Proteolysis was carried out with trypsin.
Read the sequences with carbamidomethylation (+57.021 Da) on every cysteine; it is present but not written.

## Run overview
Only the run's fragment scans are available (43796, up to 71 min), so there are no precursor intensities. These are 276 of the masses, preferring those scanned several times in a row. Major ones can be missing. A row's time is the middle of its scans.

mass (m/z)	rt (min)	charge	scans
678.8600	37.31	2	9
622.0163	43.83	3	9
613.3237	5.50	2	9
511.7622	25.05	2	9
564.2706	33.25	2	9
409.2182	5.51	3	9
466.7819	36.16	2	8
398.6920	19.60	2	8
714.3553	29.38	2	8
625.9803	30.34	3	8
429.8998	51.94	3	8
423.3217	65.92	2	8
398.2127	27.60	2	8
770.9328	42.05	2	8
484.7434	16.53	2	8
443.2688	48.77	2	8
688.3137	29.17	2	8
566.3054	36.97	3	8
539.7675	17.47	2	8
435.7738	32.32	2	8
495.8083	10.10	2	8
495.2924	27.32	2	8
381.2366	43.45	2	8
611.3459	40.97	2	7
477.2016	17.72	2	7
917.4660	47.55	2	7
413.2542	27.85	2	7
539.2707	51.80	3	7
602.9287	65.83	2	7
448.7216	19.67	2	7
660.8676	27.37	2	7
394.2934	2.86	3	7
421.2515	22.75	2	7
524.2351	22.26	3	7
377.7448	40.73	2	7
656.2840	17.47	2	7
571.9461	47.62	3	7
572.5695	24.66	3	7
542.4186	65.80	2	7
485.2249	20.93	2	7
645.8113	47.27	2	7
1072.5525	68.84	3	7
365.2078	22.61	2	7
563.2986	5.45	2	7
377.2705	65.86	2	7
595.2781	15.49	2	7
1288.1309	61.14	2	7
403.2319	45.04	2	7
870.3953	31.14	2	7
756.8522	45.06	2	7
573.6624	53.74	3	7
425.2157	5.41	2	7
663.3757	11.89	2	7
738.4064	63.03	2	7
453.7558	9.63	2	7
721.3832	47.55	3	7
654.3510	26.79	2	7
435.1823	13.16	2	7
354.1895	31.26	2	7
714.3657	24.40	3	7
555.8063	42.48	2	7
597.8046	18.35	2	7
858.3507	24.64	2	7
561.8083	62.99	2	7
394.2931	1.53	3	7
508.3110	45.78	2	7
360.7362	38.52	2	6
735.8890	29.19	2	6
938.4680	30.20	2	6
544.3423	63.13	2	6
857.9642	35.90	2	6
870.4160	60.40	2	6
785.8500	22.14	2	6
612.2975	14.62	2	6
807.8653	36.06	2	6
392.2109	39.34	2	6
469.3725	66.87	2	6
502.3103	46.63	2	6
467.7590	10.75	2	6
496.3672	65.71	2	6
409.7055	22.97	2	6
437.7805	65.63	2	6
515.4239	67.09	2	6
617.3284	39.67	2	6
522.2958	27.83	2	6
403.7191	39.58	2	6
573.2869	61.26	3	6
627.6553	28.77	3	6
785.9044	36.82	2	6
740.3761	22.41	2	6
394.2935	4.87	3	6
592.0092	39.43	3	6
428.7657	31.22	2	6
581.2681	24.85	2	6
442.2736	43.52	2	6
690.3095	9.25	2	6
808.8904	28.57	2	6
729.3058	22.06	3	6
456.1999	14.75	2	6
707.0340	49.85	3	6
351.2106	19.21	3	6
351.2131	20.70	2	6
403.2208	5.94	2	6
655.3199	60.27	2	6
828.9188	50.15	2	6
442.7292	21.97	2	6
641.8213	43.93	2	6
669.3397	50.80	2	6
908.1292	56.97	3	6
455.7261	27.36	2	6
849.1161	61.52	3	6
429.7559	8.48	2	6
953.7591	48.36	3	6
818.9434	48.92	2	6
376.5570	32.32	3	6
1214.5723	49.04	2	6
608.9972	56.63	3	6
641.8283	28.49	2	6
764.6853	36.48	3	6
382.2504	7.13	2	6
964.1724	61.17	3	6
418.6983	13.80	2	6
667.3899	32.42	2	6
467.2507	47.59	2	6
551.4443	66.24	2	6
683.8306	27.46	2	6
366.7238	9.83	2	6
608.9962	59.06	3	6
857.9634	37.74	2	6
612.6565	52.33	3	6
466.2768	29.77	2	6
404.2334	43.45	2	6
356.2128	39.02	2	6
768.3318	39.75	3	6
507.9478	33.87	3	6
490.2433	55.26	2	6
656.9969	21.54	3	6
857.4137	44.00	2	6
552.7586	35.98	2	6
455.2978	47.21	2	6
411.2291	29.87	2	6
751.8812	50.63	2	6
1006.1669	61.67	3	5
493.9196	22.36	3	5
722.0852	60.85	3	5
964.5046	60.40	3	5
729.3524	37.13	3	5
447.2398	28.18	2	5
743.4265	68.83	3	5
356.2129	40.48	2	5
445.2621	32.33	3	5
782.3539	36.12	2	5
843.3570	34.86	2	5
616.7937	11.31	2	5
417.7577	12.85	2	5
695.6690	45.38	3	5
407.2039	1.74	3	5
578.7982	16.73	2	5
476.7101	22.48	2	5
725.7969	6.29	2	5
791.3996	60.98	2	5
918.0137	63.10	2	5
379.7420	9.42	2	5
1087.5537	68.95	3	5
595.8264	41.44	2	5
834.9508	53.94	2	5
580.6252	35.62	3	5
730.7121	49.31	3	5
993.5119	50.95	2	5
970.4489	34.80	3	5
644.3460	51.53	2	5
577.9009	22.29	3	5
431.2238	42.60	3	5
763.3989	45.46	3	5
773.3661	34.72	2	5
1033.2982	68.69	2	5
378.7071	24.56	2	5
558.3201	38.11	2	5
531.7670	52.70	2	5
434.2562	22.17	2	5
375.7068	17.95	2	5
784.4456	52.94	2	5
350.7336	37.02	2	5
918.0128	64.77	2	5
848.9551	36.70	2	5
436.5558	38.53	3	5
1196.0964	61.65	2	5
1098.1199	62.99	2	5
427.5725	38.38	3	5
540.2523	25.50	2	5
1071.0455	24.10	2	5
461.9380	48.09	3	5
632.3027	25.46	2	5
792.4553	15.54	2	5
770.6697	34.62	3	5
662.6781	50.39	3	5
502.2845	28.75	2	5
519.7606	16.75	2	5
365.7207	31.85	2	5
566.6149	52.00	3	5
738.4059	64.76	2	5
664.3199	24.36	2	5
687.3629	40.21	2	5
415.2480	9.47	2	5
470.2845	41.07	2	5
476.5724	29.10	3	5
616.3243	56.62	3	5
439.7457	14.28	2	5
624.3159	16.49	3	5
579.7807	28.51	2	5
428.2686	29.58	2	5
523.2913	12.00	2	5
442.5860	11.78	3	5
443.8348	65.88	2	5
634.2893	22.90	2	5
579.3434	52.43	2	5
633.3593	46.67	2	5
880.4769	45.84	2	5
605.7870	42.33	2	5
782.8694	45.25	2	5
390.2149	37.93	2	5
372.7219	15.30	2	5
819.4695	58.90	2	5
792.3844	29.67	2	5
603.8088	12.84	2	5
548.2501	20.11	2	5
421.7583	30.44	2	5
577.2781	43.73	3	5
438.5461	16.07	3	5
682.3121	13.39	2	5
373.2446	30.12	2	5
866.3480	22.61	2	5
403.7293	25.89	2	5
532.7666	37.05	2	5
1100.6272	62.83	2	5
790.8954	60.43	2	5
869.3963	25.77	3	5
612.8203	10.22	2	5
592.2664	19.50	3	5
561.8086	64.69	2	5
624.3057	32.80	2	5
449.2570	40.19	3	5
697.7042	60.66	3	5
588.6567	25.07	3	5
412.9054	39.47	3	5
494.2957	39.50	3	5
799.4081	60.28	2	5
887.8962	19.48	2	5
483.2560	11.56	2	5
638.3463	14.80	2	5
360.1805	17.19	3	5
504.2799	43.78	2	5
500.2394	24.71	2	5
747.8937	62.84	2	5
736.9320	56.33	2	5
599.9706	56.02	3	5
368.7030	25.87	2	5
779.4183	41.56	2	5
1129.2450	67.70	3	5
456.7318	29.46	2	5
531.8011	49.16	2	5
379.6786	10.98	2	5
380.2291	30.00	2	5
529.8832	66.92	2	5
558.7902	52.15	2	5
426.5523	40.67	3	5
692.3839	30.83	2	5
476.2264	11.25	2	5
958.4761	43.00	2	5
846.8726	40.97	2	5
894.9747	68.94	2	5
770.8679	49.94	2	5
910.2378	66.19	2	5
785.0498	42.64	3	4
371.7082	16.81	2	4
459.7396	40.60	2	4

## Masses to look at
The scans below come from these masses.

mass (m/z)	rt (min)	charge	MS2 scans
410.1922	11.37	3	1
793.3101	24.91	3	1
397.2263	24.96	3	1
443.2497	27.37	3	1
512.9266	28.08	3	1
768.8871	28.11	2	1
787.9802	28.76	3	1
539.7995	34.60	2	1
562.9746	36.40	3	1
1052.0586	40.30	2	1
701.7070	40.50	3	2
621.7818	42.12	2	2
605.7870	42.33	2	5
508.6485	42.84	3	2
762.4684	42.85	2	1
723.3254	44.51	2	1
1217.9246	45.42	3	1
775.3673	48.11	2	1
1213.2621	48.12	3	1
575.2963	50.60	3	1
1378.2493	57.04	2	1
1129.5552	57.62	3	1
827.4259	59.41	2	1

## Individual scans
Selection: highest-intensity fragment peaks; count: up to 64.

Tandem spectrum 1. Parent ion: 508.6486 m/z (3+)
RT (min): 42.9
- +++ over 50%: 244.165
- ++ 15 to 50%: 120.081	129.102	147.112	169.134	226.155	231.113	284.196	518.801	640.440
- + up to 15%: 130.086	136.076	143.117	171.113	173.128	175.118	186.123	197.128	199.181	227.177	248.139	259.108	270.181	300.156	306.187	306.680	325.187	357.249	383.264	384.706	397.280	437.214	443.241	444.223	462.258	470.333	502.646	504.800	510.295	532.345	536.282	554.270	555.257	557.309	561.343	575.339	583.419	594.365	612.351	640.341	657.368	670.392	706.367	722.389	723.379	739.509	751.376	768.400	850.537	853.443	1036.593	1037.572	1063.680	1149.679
Ranking:
* QFGKPVQVGIIIPK | firm, 99%
Explained peaks: 147.112: y1 +K | 244.165: y2 +P | 357.249: y3 +I | 470.333: y4 +I | 583.419: y5 +I | 640.440: y6 +G | 739.509: y7 +V | 1063.680: y10 +PVQ | 532.345: y10^2 | 657.368: b6 | 129.102: y1-H2O | 130.086: y1-NH3 | 226.155: y2-H2O | 850.537: y8-NH3 | 259.108: b2-NH3 | 443.241: b4-H2O | 444.223: b4-NH3 | 640.341: b6-NH3 | 768.400: b7-NH3 | 384.706: b7-NH3^2 | 462.258: b9-H2O^2 | 1036.593: b10-H2O | 1037.572: b10-NH3 | 518.801: b10-H2O^2 | 1149.679: b11-H2O | 575.339: b11-H2O^2 | 248.139: a2 | 502.646: p-H2O^3 | 143.117: int GI-CO | 169.134: int PV-CO | 171.113: int GI | 186.123: int GK | 197.128: int PV | 199.181: int II-CO | 227.177: int II | 270.181: int VGI | 284.196: int GII | 325.187: int PVQ | 383.264: int VGII | 397.280: int GIII | 594.365: int PVQVGI | 120.081: F immonium

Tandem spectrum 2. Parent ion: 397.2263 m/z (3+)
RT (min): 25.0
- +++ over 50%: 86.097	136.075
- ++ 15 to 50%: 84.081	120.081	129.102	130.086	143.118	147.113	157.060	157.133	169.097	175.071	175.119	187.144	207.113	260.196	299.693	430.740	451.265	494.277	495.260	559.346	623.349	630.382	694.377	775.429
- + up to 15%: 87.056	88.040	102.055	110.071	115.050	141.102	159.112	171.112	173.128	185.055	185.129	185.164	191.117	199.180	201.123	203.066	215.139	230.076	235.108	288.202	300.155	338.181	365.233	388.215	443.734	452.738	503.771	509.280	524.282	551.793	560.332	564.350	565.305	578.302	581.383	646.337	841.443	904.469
Ranking:
* VAIETEELKR as its M+2 isotope | tentative, 40%
Explained peaks: 175.119: y1 +R | 775.429: y6 | 388.215: y6^2 | 904.469: y7 +E | 452.738: y7^2 | 509.280: y8^2 +I | 171.112: b2 +VA | 443.734: y7-H2O^2 | 143.118: a2 | 84.081: K-NH3 immonium | 86.097: L/I immonium | 102.055: E immonium

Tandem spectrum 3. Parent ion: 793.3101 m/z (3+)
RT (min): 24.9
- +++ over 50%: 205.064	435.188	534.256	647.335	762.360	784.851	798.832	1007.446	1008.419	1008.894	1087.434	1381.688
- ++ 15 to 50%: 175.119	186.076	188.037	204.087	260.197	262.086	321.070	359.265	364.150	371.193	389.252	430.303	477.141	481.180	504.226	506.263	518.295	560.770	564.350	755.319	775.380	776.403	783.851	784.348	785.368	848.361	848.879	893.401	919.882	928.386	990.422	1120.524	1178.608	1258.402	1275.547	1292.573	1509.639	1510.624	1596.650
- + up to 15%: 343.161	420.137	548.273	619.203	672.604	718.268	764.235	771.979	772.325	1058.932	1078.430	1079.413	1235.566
Ranking:
* GM(+15.99)GTCCVSGCGDINMDEENKK | firm, 99%
Explained peaks: 389.252: y3 +NKK | 518.295: y4 +E | 647.335: y5 +E | 762.360: y6 +D | 893.401: y7 +M | 1007.446: y8 +N | 504.226: y8^2 | 1120.524: y9 +I | 560.770: y9^2 | 1235.566: y10 +D | 1292.573: y11 +G | 1509.639: y13 +GC | 755.319: y13^2 | 1596.650: y14 +S | 798.832: y14^2 | 848.361: y15^2 +V | 928.386: y16^2 +C | 1008.419: y17^2 +C | 1058.932: y18^2 +T | 1087.434: y19^2 +G | 205.064: b2 +GM(+15.99) | 262.086: b3 +G | 1258.402: b12 | 990.422: y8-NH3 | 1275.547: y11-NH3 | 919.882: y16-NH3^2 | 1078.430: y19-H2O^2 | 718.268: b7-CH4SO | 771.979: p-CH4SO^3 | 321.070: int CC | 343.161: int DIN | 420.137: int CCV

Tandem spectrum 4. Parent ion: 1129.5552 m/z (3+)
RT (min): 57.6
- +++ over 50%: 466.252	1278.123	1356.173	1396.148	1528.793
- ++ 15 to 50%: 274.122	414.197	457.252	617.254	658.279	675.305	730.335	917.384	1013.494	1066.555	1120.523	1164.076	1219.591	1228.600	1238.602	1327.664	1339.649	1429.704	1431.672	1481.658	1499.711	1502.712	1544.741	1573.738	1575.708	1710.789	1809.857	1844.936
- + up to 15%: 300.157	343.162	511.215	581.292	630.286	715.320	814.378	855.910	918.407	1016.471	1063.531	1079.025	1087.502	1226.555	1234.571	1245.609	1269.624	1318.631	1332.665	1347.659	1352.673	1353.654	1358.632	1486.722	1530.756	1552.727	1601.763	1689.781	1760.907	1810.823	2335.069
Ranking:
* ALNDNFGVVEGLMTTIHAYTGDQMILDGPHR as its M+1 isotope | tentative, 50%
* ALNDNFGVVEGLMTTIHAYTGDQMLLDGPHR as its M+1 isotope | tentative, 50%
These differ only by I and L, which have the same mass.
Explained peaks (best match): 466.252: y4 | 1066.555: y9 | 1238.602: y11 +GD | 1339.649: y12 +T | 1502.712: y13 +Y | 1573.738: y14 +A | 1710.789: y15 +H | 855.910: y15^2 | 1013.494: y18^2 +TTI | 1079.025: y19^2 +M | 1164.076: y21^2 +GL | 1228.600: y22^2 +E | 1278.123: y23^2 +V | 1327.664: y24^2 +V | 1356.173: y25^2 +G | 1429.704: y26^2 +F | 1486.722: y27^2 +N | 414.197: b4 | 675.305: b6 +NF | 1219.591: y22-H2O^2 | 1269.624: y23-NH3^2 | 1318.631: y24-H2O^2 | 1347.659: y25-NH3^2 | 511.215: b5-NH3 | 658.279: b6-NH3 | 814.378: b8-NH3 | 1544.741: b15-H2O | 300.157: int EGL | 343.162: int LND

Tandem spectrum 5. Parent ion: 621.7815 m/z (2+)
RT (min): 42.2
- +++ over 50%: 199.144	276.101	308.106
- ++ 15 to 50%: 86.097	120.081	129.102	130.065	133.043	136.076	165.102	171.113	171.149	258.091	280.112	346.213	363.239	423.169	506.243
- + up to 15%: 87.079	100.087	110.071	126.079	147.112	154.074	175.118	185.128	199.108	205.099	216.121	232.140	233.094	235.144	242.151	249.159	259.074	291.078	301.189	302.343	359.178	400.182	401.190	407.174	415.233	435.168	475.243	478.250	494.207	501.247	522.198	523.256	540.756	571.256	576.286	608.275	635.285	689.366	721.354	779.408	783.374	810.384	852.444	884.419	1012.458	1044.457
Ranking: unidentified

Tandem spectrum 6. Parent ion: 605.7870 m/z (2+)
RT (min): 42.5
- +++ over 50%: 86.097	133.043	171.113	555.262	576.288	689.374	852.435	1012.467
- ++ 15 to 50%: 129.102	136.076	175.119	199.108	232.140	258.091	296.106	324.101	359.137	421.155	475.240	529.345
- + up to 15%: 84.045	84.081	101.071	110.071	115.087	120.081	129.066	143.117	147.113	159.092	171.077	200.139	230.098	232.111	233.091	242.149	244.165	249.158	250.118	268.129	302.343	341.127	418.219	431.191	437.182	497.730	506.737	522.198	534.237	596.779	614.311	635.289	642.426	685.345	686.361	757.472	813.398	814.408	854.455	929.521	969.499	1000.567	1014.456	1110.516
Ranking:
* TPCYITGWGR | firm, 99%
Explained peaks: 175.119: y1 +R | 232.140: y2 +G | 418.219: y3 +W | 475.240: y4 +G | 576.288: y5 +T | 689.374: y6 +I | 852.435: y7 +Y | 1012.467: y8 +C | 506.737: y8^2 | 555.262: y9^2 +P | 199.108: b2 +TP | 359.137: b3 +C | 522.198: b4 +Y | 635.289: b5 +I | 497.730: y8-H2O^2 | 341.127: b3-H2O | 171.113: a2 | 596.779: p-H2O^2 | 230.098: int PC-CO | 258.091: int PC | 296.106: int CY-CO | 324.101: int CY | 421.155: int PCY | 437.182: int CYI | 534.237: int PCYI | 86.097: L/I immonium | 133.043: C(cam) immonium | 136.076: Y immonium | 159.092: W immonium

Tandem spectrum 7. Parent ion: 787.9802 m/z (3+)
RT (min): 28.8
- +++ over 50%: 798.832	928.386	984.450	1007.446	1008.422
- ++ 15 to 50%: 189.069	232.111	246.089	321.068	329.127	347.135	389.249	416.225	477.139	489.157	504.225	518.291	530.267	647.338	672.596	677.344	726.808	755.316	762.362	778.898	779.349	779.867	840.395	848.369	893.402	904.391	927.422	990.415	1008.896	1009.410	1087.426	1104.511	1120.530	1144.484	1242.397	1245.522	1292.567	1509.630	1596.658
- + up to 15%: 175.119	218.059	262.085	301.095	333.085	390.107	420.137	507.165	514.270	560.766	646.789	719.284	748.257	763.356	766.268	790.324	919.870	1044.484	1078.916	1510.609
Compared with scan 3, this peptide measures about 15.99 Da lighter. Shared peaks include that scan's y11, y13, y13^2, y14, y14^2, y15^2, y16^2 and y19^2. Moved by the same mass: scan 3's b2 to 189.069, b3 to 246.089, b12 to 1242.397.
Ranking:
* GMGTCCVSGCGDINMDEENKK | firm, 99%
Explained peaks: 389.249: y3 +NKK | 518.291: y4 +E | 647.338: y5 +E | 762.362: y6 +D | 893.402: y7 +M | 1007.446: y8 +N | 504.225: y8^2 | 1120.530: y9 +I | 560.766: y9^2 | 1292.567: y11 +GD | 646.789: y11^2 | 726.808: y12^2 +C | 1509.630: y13 +G | 755.316: y13^2 | 1596.658: y14 +S | 798.832: y14^2 | 848.369: y15^2 +V | 928.386: y16^2 +C | 1087.426: y19^2 +GTC | 189.069: b2 +GM | 246.089: b3 +G | 347.135: b4 +T | 507.165: b5 +C | 766.268: b7 +CV | 1242.397: b12 | 990.415: y8-NH3 | 790.324: y14-NH3^2 | 919.870: y16-NH3^2 | 1078.916: y19-NH3^2 | 329.127: b4-H2O | 489.157: b5-H2O | 748.257: b7-H2O | 218.059: int GC | 262.085: int TC | 321.068: int CC | 333.085: int CGD | 390.107: int GCGD | 420.137: int CCV

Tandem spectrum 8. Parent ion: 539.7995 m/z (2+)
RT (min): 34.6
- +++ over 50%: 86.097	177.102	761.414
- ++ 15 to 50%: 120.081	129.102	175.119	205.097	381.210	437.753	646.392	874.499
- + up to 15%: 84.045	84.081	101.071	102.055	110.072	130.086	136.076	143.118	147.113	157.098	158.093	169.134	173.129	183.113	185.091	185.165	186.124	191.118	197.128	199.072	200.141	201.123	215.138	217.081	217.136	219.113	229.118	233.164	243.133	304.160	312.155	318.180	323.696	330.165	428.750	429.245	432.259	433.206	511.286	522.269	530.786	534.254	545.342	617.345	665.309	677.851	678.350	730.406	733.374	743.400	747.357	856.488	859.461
Ranking:
* GFIDTLKER | firm, 99%
Explained peaks: 175.119: y1 +R | 304.160: y2 +E | 432.259: y3 +K | 545.342: y4 +L | 646.392: y5 +T | 323.696: y5^2 | 761.414: y6 +D | 381.210: y6^2 | 874.499: y7 +I | 437.753: y7^2 | 511.286: y8^2 +F | 205.097: b2 +GF | 318.180: b3 +I | 433.206: b4 +D | 534.254: b5 +T | 158.093: y1-NH3 | 743.400: y6-H2O | 856.488: y7-H2O | 428.750: y7-H2O^2 | 429.245: y7-NH3^2 | 177.102: a2 | 530.786: p-H2O^2 | 197.128: int TL-H2O | 199.072: int DT-H2O | 201.123: int ID-CO | 215.138: int TL | 217.081: int DT | 229.118: int ID | 312.155: int IDT-H2O | 330.165: int IDT | 84.045: E-H2O immonium | 84.081: K-NH3 immonium | 86.097: L/I immonium | 102.055: E immonium | 120.081: F immonium

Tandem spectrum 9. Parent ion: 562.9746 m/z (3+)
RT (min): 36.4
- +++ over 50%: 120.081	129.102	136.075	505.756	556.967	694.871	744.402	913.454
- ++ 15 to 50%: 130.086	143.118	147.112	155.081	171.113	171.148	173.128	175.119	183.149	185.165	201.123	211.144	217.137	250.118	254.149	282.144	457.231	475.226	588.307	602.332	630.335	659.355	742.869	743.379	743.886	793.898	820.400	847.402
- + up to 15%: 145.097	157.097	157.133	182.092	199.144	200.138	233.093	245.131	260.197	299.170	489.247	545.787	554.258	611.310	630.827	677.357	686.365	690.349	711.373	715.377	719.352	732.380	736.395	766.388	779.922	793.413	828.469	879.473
Ranking:
* QAVANLIDREELSTK | firm, 99%
Explained peaks: 147.112: y1 +K | 489.247: y8^2 | 545.787: y9^2 +I | 602.332: y10^2 +L | 659.355: y11^2 +N | 694.871: y12^2 +A | 744.402: y13^2 +V | 779.922: y14^2 +A | 299.170: b3 +QAV | 129.102: y1-H2O | 130.086: y1-NH3 | 182.092: b2-H2O | 282.144: b3-NH3 | 611.310: b11-H2O^2 | 711.373: b13-H2O^2 | 556.967: p-H2O^3

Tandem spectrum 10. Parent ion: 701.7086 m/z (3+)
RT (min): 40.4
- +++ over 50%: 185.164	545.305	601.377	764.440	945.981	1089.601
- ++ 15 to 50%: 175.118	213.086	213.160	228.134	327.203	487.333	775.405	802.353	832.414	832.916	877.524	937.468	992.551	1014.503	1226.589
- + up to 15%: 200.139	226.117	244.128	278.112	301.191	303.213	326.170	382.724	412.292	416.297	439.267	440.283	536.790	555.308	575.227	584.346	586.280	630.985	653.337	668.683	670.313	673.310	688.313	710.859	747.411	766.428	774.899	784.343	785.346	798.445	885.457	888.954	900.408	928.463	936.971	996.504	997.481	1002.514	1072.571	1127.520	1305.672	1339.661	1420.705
Ranking:
* VINLDKDSEPDIYNAIKR | firm, 99%
Explained peaks: 175.118: y1 +R | 303.213: y2 +K | 416.297: y3 +I | 487.333: y4 +A | 601.377: y5 +N | 301.191: y5^2 | 764.440: y6 +Y | 382.724: y6^2 | 877.524: y7 +I | 439.267: y7^2 | 992.551: y8 +D | 1089.601: y9 +P | 545.305: y9^2 | 1305.672: y11 +SE | 653.337: y11^2 | 1420.705: y12 +D | 710.859: y12^2 | 774.899: y13^2 +K | 832.414: y14^2 +D | 888.954: y15^2 +L | 945.981: y16^2 +N | 630.985: y16^3 | 1002.514: y17^2 +I | 668.683: y17^3 | 213.160: b2 +VI | 327.203: b3 +N | 440.283: b4 +L | 555.308: b5 +D | 798.445: b7 +KD | 885.457: b8 +S | 1014.503: b9 +E | 1226.589: b11 +PD | 1339.661: b12 +I | 200.139: y3-NH3^2 | 584.346: y5-NH3 | 747.411: y6-NH3 | 1072.571: y9-NH3 | 536.790: y9-NH3^2 | 936.971: y16-H2O^2 | 937.468: y16-NH3^2 | 996.504: b9-H2O | 997.481: b9-NH3 | 185.164: a2 | 412.292: a4 | 213.086: int PD | 228.134: int IN | 244.128: int DK | 278.112: int YN | 326.170: int PDI | 775.405: y13^2 isotope | 832.916: y14^2 isotope

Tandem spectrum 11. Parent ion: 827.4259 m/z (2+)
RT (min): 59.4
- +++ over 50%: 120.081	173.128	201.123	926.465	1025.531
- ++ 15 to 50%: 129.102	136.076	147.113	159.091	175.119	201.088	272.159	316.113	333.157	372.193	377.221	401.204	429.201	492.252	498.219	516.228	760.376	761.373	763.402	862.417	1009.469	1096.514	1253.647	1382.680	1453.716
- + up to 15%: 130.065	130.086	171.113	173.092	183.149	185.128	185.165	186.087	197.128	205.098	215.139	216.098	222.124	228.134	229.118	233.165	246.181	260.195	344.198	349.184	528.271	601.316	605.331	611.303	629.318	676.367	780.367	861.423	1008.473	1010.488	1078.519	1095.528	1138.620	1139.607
Ranking:
* SIAEDIVYSALDMVK | firm, 99%
Explained peaks: 147.113: y1 +K | 246.181: y2 +V | 377.221: y3 +M | 492.252: y4 +D | 605.331: y5 +L | 676.367: y6 +A | 763.402: y7 +S | 926.465: y8 +Y | 1025.531: y9 +V | 1138.620: y10 +I | 1253.647: y11 +D | 1382.680: y12 +E | 1453.716: y13 +A | 201.123: b2 +SI | 272.159: b3 +A | 401.204: b4 +E | 516.228: b5 +D | 629.318: b6 +I | 129.102: y1-H2O | 130.086: y1-NH3 | 498.219: b5-H2O | 611.303: b6-H2O | 173.128: a2 | 601.316: a6 | 173.092: int AE-CO | 185.128: int IA | 201.088: int AE | 229.118: int DI | 316.113: int AED | 429.201: int IAED | 136.076: Y immonium

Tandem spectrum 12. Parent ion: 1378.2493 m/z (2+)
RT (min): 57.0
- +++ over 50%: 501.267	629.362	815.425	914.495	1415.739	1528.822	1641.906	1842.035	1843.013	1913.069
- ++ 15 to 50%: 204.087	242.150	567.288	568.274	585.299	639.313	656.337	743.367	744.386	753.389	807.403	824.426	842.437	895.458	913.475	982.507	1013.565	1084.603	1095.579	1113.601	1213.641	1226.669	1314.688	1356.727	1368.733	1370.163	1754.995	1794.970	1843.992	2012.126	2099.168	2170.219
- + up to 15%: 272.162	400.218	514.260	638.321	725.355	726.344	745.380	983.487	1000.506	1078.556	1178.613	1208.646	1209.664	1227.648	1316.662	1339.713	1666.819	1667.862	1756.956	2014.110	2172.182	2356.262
Ranking:
* SALQNAASVASLILTTEAVVADKPEQK as its M+1 isotope | firm, 99%
Explained peaks: 501.267: y4 | 629.362: y5 +K | 744.386: y6 +D | 815.425: y7 +A | 914.495: y8 +V | 1013.565: y9 +V | 1084.603: y10 +A | 1213.641: y11 +E | 1314.688: y12 +T | 1415.739: y13 +T | 1528.822: y14 +L | 1641.906: y15 +I | 1754.995: y16 +L | 1842.035: y17 +S | 1913.069: y18 +A | 2012.126: y19 +V | 2099.168: y20 +S | 2170.219: y21 +A | 272.162: b3 +SAL | 400.218: b4 +Q | 514.260: b5 +N | 585.299: b6 +A | 656.337: b7 +A | 743.367: b8 +S | 842.437: b9 +V | 913.475: b10 +A | 1000.506: b11 +S | 1113.601: b12 +L | 1226.669: b13 +I | 567.288: b6-H2O | 568.274: b6-NH3 | 638.321: b7-H2O | 639.313: b7-NH3 | 725.355: b8-H2O | 726.344: b8-NH3 | 824.426: b9-H2O | 895.458: b10-H2O | 983.487: b11-NH3 | 1095.579: b12-H2O | 1368.733: p-H2O^2 | 242.150: int LQ

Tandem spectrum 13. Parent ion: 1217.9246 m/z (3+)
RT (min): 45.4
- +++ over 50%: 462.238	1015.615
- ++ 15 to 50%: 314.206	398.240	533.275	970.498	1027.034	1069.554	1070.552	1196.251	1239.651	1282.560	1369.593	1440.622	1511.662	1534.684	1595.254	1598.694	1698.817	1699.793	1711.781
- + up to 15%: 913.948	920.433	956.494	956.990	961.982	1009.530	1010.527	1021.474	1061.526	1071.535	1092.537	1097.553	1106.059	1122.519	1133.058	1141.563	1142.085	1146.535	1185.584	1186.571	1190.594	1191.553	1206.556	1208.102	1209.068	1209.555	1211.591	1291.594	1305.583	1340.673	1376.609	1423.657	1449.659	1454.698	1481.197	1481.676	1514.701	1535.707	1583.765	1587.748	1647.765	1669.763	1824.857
Ranking:
* TIVYNVNHQGLTNEDKIISAASCTTNCLAPM(+15.99)AK as its M+1 isotope | good, 90%
Explained peaks: 462.238: y4 | 533.275: y5 +A | 920.433: y8 +NCL | 1021.474: y9 +T | 1122.519: y10 +T | 1282.560: y11 +C | 1369.593: y12 +S | 1440.622: y13 +A | 1511.662: y14 +A | 1598.694: y15 +S | 1711.781: y16 +I | 1824.857: y17 +I | 1206.556: y22^2 | 1291.594: y24^2 +GL | 1481.197: y27^2 +NHQ | 1587.748: y29^2 +NV | 314.206: b3 +TIV | 1069.554: b9 | 1239.651: b11 +GL | 1340.673: b12 +T | 1583.765: b14 +NE | 1698.817: b15 +D | 913.948: b16^2 +K | 970.498: b17^2 +I | 1027.034: b18^2 +I | 1070.552: b19^2 +S | 1106.059: b20^2 +A | 1595.254: b29^2 | 398.240: y4-CH4SO | 1305.583: y12-CH4SO | 1534.684: y15-CH4SO | 961.982: b17-NH3^2 | 1097.553: b20-NH3^2 | 1133.058: b21-NH3^2 | 1196.251: p-CH4SO^3 | 1211.591: p-H2O^3

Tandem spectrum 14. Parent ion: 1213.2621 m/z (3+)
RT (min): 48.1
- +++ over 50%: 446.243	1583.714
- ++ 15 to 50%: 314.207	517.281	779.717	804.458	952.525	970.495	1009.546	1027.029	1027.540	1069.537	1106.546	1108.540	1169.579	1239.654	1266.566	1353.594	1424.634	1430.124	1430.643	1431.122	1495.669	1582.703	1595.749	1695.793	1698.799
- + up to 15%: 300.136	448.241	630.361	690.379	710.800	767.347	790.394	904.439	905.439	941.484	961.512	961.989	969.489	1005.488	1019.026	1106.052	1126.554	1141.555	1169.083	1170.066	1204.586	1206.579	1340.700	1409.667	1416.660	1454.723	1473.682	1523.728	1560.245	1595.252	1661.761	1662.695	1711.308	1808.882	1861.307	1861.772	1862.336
Ranking:
* TIVYNVNHEGLTNEDKIISAASCTTNCLAPMAK as its M+2 isotope | firm, 99%
Explained peaks: 446.243: y4 | 517.281: y5 +A | 630.361: y6 +L | 790.394: y7 +C | 904.439: y8 +N | 1005.488: y9 +T | 1106.546: y10 +T | 1266.566: y11 +C | 1353.594: y12 +S | 1424.634: y13 +A | 1495.669: y14 +A | 1582.703: y15 +S | 1695.793: y16 +I | 1808.882: y17 +I | 1416.660: y26^2 | 1473.682: y27^2 +N | 1661.761: y30^2 +YNV | 1711.308: y31^2 +V | 314.207: b3 +TIV | 690.379: b6 +YNV | 941.484: b8 +NH | 1027.540: b18^2 | 1560.245: b28^2 | 1595.749: b29^2 +A | 905.439: b16-H2O^2 | 961.989: b17-H2O^2 | 1019.026: b18-NH3^2 | 1206.579: p-H2O^3 | 300.136: int APM | 1583.714: y15 isotope

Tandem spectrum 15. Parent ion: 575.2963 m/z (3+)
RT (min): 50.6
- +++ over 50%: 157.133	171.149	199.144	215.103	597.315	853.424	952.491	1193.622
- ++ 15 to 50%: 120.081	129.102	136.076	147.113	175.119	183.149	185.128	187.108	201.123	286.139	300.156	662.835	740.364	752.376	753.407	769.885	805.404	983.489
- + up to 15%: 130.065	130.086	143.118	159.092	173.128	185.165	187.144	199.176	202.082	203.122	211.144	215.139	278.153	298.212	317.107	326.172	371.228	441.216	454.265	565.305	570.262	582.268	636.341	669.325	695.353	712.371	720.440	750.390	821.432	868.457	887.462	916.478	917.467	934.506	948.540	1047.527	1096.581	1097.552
Ranking:
* LADVMPIDKAVEYMK as its M+1 isotope | firm, 99%
Explained peaks: 147.113: y1 +K | 278.153: y2 +M | 441.216: y3 +Y | 570.262: y4 +E | 669.325: y5 +V | 740.364: y6 +A | 868.457: y7 +K | 983.489: y8 +D | 1096.581: y9 +I | 1193.622: y10 +P | 597.315: y10^2 | 662.835: y11^2 +M | 712.371: y12^2 +V | 769.885: y13^2 +D | 805.404: y14^2 +A | 185.128: b2 +LA | 300.156: b3 +D | 129.102: y1-H2O | 130.086: y1-NH3 | 157.133: a2 | 183.149: int PI-CO | 187.108: int DV-CO | 211.144: int PI | 215.103: int DV | 286.139: int ADV | 326.172: int PID | 454.265: int PIDK | 136.076: Y immonium

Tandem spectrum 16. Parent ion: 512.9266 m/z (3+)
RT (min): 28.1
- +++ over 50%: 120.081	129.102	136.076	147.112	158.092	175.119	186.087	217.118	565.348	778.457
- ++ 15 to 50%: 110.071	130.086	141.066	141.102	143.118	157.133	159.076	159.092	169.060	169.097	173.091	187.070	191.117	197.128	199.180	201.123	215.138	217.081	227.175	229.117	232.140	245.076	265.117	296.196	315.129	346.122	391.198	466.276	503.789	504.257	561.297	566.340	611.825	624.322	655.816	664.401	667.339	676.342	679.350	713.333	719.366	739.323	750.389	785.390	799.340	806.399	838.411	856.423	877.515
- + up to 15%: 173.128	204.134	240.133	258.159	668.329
Ranking:
* NAETDEVNVVYKR | firm, 99%
Explained peaks: 175.119: y1 +R | 466.276: y3 +YK | 565.348: y4 +V | 664.401: y5 +V | 778.457: y6 +N | 877.515: y7 +V | 503.789: y8^2 +E | 561.297: y9^2 +D | 611.825: y10^2 +T | 676.342: y11^2 +E | 186.087: b2 +NA | 315.129: b3 +E | 667.339: y11-H2O^2 | 169.060: b2-NH3 | 158.092: a2 | 346.122: int ETD | 136.076: Y immonium

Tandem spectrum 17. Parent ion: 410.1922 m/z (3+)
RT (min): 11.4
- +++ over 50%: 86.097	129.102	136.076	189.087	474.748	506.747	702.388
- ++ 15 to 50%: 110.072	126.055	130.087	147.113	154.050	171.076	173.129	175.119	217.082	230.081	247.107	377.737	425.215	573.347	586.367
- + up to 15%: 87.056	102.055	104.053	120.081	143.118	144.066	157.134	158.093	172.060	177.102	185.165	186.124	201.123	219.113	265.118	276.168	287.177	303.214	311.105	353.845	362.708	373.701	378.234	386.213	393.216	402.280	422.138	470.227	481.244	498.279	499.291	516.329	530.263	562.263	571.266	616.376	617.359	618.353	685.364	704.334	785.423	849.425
Ranking:
* SEYM(+15.99)EGNVRK | firm, 99%
Explained peaks: 147.113: y1 +K | 303.214: y2 +R | 402.280: y3 +V | 516.329: y4 +N | 573.347: y5 +G | 287.177: y5^2 | 702.388: y6 +E | 849.425: y7 +M(+15.99) | 425.215: y7^2 | 506.747: y8^2 +Y | 571.266: y9^2 +E | 217.082: b2 +SE | 129.102: y1-H2O | 130.087: y1-NH3 | 685.364: y6-NH3 | 785.423: y7-CH4SO | 393.216: y7-CH4SO^2 | 474.748: y8-CH4SO^2 | 562.263: y9-H2O^2 | 189.087: a2 | 311.105: int YM(+15.99) | 87.056: N immonium | 102.055: E immonium | 104.053: M immonium | 136.076: Y immonium

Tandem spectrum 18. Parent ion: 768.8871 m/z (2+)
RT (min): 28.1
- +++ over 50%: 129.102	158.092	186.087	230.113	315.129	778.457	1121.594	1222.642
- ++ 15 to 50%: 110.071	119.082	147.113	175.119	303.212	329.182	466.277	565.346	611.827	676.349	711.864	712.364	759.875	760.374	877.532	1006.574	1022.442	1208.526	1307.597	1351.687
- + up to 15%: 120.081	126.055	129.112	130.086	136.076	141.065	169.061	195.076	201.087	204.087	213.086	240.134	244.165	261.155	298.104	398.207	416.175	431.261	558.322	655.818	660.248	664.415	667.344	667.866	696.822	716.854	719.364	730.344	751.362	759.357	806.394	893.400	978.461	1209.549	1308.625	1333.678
Same neutral mass as scan 16, at another charge and at about the same time. Shared peaks include scan 16's y1, y3, y4, y5, y6, y7, y10^2 and y11^2.
Ranking:
* NAETDEVNVVYKR | firm, 99%
Explained peaks: 175.119: y1 +R | 303.212: y2 +K | 466.277: y3 +Y | 565.346: y4 +V | 664.415: y5 +V | 778.457: y6 +N | 877.532: y7 +V | 1006.574: y8 +E | 1121.594: y9 +D | 1222.642: y10 +T | 611.827: y10^2 | 1351.687: y11 +E | 676.349: y11^2 | 711.864: y12^2 +A | 186.087: b2 +NA | 315.129: b3 +E | 416.175: b4 +T | 660.248: b6 +DE | 1333.678: y11-H2O | 667.344: y11-H2O^2 | 169.061: b2-NH3 | 298.104: b3-NH3 | 158.092: a2 | 759.875: p-H2O^2 | 760.374: p-NH3^2 | 201.087: int AE | 129.112: R immonium | 136.076: Y immonium | 712.364: y12^2 isotope

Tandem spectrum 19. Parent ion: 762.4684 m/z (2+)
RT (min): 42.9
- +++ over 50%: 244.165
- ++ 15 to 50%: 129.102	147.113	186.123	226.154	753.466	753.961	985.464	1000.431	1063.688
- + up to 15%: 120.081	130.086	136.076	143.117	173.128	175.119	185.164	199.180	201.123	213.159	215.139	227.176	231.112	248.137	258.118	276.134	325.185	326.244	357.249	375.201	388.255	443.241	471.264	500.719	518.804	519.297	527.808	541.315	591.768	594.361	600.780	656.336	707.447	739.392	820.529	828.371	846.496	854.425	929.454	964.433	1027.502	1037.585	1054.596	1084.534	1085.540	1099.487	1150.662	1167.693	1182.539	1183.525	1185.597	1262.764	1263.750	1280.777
The same neutral mass as scan 1, in a different charge state and at about the same time. The peaks in common include that scan's y1, y2, y3 and y10.
Ranking:
* QFGKPVQVGIIIPK | firm, 99%
Explained peaks: 147.113: y1 +K | 244.165: y2 +P | 357.249: y3 +I | 1063.688: y10 | 276.134: b2 +QF | 471.264: b9^2 | 1054.596: b10 +I | 527.808: b10^2 | 1167.693: b11 +I | 1280.777: b12 +I | 129.102: y1-H2O | 130.086: y1-NH3 | 226.154: y2-H2O | 443.241: b4-H2O | 1037.585: b10-NH3 | 518.804: b10-H2O^2 | 519.297: b10-NH3^2 | 1150.662: b11-NH3 | 1262.764: b12-H2O | 1263.750: b12-NH3 | 248.137: a2 | 753.466: p-H2O^2 | 753.961: p-NH3^2 | 186.123: int GK | 199.180: int II-CO | 227.176: int II | 325.185: int PVQ | 594.361: int PVQVGI | 120.081: F immonium

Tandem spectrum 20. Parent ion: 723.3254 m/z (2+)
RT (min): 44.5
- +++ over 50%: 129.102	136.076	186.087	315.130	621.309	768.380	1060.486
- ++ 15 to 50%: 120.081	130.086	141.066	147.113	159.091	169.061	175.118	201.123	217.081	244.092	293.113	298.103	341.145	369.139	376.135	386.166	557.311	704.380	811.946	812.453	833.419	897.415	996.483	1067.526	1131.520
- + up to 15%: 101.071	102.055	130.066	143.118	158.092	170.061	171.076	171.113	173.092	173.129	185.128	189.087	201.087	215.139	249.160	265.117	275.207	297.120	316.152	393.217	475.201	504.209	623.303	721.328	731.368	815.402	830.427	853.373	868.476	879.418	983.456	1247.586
Ranking:
* ANEAYEFPMM(+15.99)VK | good, 90%
* ANEAYEFPM(+15.99)MVK | speculative, 10%
Too few site-determining ions to place the modification firmly.
Explained peaks (best match): 147.113: y1 +K | 393.217: y3 +M(+15.99)V | 621.309: y5 +PM | 768.380: y6 +F | 897.415: y7 +E | 1060.486: y8 +Y | 1131.520: y9 +A | 186.087: b2 +AN | 315.130: b3 +E | 386.166: b4 +A | 129.102: y1-H2O | 130.086: y1-NH3 | 557.311: y5-CH4SO | 704.380: y6-CH4SO | 833.419: y7-CH4SO | 879.418: y7-H2O | 996.483: y8-CH4SO | 1067.526: y9-CH4SO | 169.061: b2-NH3 | 297.120: b3-H2O | 298.103: b3-NH3 | 369.139: b4-NH3 | 158.092: a2 | 173.092: int EA-CO | 201.087: int EA | 244.092: int NE | 265.117: int YE-CO | 293.113: int YE | 376.135: int PMM(+15.99) | 475.201: int PMM(+15.99)V | 102.055: E immonium | 120.081: F immonium | 136.076: Y immonium

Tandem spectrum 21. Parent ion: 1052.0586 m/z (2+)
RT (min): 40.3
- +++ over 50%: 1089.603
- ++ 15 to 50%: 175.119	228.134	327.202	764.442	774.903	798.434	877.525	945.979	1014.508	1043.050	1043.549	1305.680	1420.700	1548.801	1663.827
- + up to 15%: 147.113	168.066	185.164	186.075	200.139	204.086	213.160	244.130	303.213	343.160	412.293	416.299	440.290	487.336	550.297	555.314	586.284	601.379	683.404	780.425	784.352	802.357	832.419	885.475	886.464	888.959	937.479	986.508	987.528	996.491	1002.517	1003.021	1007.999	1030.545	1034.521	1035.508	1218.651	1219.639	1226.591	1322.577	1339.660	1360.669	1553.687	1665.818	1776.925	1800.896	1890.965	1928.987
The same neutral mass as scan 10, in a different charge state and at about the same time. Recurring here: scan 10's y9, y11, y12, y13^2, y14^2, y15^2, y16^2 and y17^2.
Ranking:
* VINLDKDSEPDIYNAIKR | firm, 99%
Explained peaks: 175.119: y1 +R | 303.213: y2 +K | 416.299: y3 +I | 487.336: y4 +A | 601.379: y5 +N | 764.442: y6 +Y | 877.525: y7 +I | 1089.603: y9 +PD | 1218.651: y10 +E | 1305.680: y11 +S | 1420.700: y12 +D | 1548.801: y13 +K | 774.903: y13^2 | 1663.827: y14 +D | 832.419: y14^2 | 1776.925: y15 +L | 888.959: y15^2 | 1890.965: y16 +N | 945.979: y16^2 | 1002.517: y17^2 +I | 213.160: b2 +VI | 327.202: b3 +N | 440.290: b4 +L | 555.314: b5 +D | 683.404: b6 +K | 798.434: b7 +D | 885.475: b8 +S | 1014.508: b9 +E | 1226.591: b11 +PD | 1339.660: b12 +I | 1800.896: b16 | 1928.987: b17 +K | 937.479: y16-NH3^2 | 780.425: b7-H2O | 996.491: b9-H2O | 185.164: a2 | 412.293: a4 | 986.508: a9 | 1043.050: p-H2O^2 | 1043.549: p-NH3^2 | 200.139: int IN-CO | 228.134: int IN | 244.130: int DK | 343.160: int NLD | 1003.021: y17^2 isotope

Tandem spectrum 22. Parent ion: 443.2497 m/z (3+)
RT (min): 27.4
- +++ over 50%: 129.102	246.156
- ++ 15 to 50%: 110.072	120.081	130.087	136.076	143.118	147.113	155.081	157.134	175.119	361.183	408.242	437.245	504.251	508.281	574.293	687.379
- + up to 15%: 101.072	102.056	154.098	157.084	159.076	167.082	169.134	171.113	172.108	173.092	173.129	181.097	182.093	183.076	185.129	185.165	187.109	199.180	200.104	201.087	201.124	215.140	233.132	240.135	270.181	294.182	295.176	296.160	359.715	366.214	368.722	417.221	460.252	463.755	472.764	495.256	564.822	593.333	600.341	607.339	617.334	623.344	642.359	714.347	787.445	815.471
Ranking:
* QALAEKLNVDAR | firm, 99%
Explained peaks: 175.119: y1 +R | 246.156: y2 +A | 361.183: y3 +D | 181.097: y3^2 | 460.252: y4 +V | 574.293: y5 +N | 687.379: y6 +L | 815.471: y7 +K | 408.242: y7^2 | 472.764: y8^2 +E | 508.281: y9^2 +A | 564.822: y10^2 +L | 600.341: y11^2 +A | 200.104: b2 +QA | 463.755: y8-H2O^2 | 182.093: b2-H2O | 183.076: b2-NH3 | 295.176: b3-H2O | 296.160: b3-NH3 | 366.214: b4-H2O | 495.256: b5-H2O | 368.722: b7-H2O^2 | 101.072: a1 | 172.108: a2 | 437.245: p-H2O^3 | 157.134: int AL-CO | 173.092: int AE-CO | 185.129: int AL | 201.087: int AE | 102.056: E immonium

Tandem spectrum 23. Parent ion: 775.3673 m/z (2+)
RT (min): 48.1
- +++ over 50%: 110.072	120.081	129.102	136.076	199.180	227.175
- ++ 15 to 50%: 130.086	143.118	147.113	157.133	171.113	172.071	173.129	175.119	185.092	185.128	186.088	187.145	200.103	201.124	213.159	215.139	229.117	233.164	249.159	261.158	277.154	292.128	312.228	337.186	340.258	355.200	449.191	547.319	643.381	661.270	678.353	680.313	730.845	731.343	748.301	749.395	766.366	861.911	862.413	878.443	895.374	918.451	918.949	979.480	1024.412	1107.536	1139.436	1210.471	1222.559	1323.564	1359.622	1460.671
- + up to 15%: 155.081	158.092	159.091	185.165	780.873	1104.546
Ranking:
* IILADEFSPDNCR | firm, 99%
Explained peaks: 175.119: y1 +R | 449.191: y3 +NC | 661.270: y5 +PD | 748.301: y6 +S | 895.374: y7 +F | 1024.412: y8 +E | 1139.436: y9 +D | 1210.471: y10 +A | 1323.564: y11 +L | 227.175: b2 +II | 340.258: b3 +L | 158.092: y1-NH3 | 199.180: a2 | 766.366: p-H2O^2 | 120.081: F immonium

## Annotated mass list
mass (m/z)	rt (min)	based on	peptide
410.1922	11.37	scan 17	SEYM(+15.99)EGNVRK
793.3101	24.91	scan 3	GM(+15.99)GTCCVSGCGDINMDEENKK
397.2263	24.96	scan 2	VAIETEELKR as its M+2 isotope (only a guess)
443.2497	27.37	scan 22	QALAEKLNVDAR
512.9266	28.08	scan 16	NAETDEVNVVYKR
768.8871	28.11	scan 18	NAETDEVNVVYKR
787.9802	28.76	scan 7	GMGTCCVSGCGDINMDEENKK
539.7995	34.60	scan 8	GFIDTLKER
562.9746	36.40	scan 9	QAVANLIDREELSTK
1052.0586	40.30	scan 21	VINLDKDSEPDIYNAIKR
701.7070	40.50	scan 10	VINLDKDSEPDIYNAIKR
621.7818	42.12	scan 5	unknown
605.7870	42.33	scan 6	TPCYITGWGR
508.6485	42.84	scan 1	QFGKPVQVGIIIPK
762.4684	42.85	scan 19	QFGKPVQVGIIIPK
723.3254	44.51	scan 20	ANEAYEFPMM(+15.99)VK (site uncertain)
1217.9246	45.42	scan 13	TIVYNVNHQGLTNEDKIISAASCTTNCLAPM(+15.99)AK as its M+1 isotope
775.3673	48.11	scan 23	IILADEFSPDNCR
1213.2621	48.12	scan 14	TIVYNVNHEGLTNEDKIISAASCTTNCLAPMAK as its M+2 isotope
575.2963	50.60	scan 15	LADVMPIDKAVEYMK as its M+1 isotope
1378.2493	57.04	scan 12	SALQNAASVASLILTTEAVVADKPEQK as its M+1 isotope
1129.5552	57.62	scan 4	ALNDNFGVVEGLMTTIHAYTGDQMILDGPHR as its M+1 isotope (I or L uncertain)
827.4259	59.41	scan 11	SIAEDIVYSALDMVK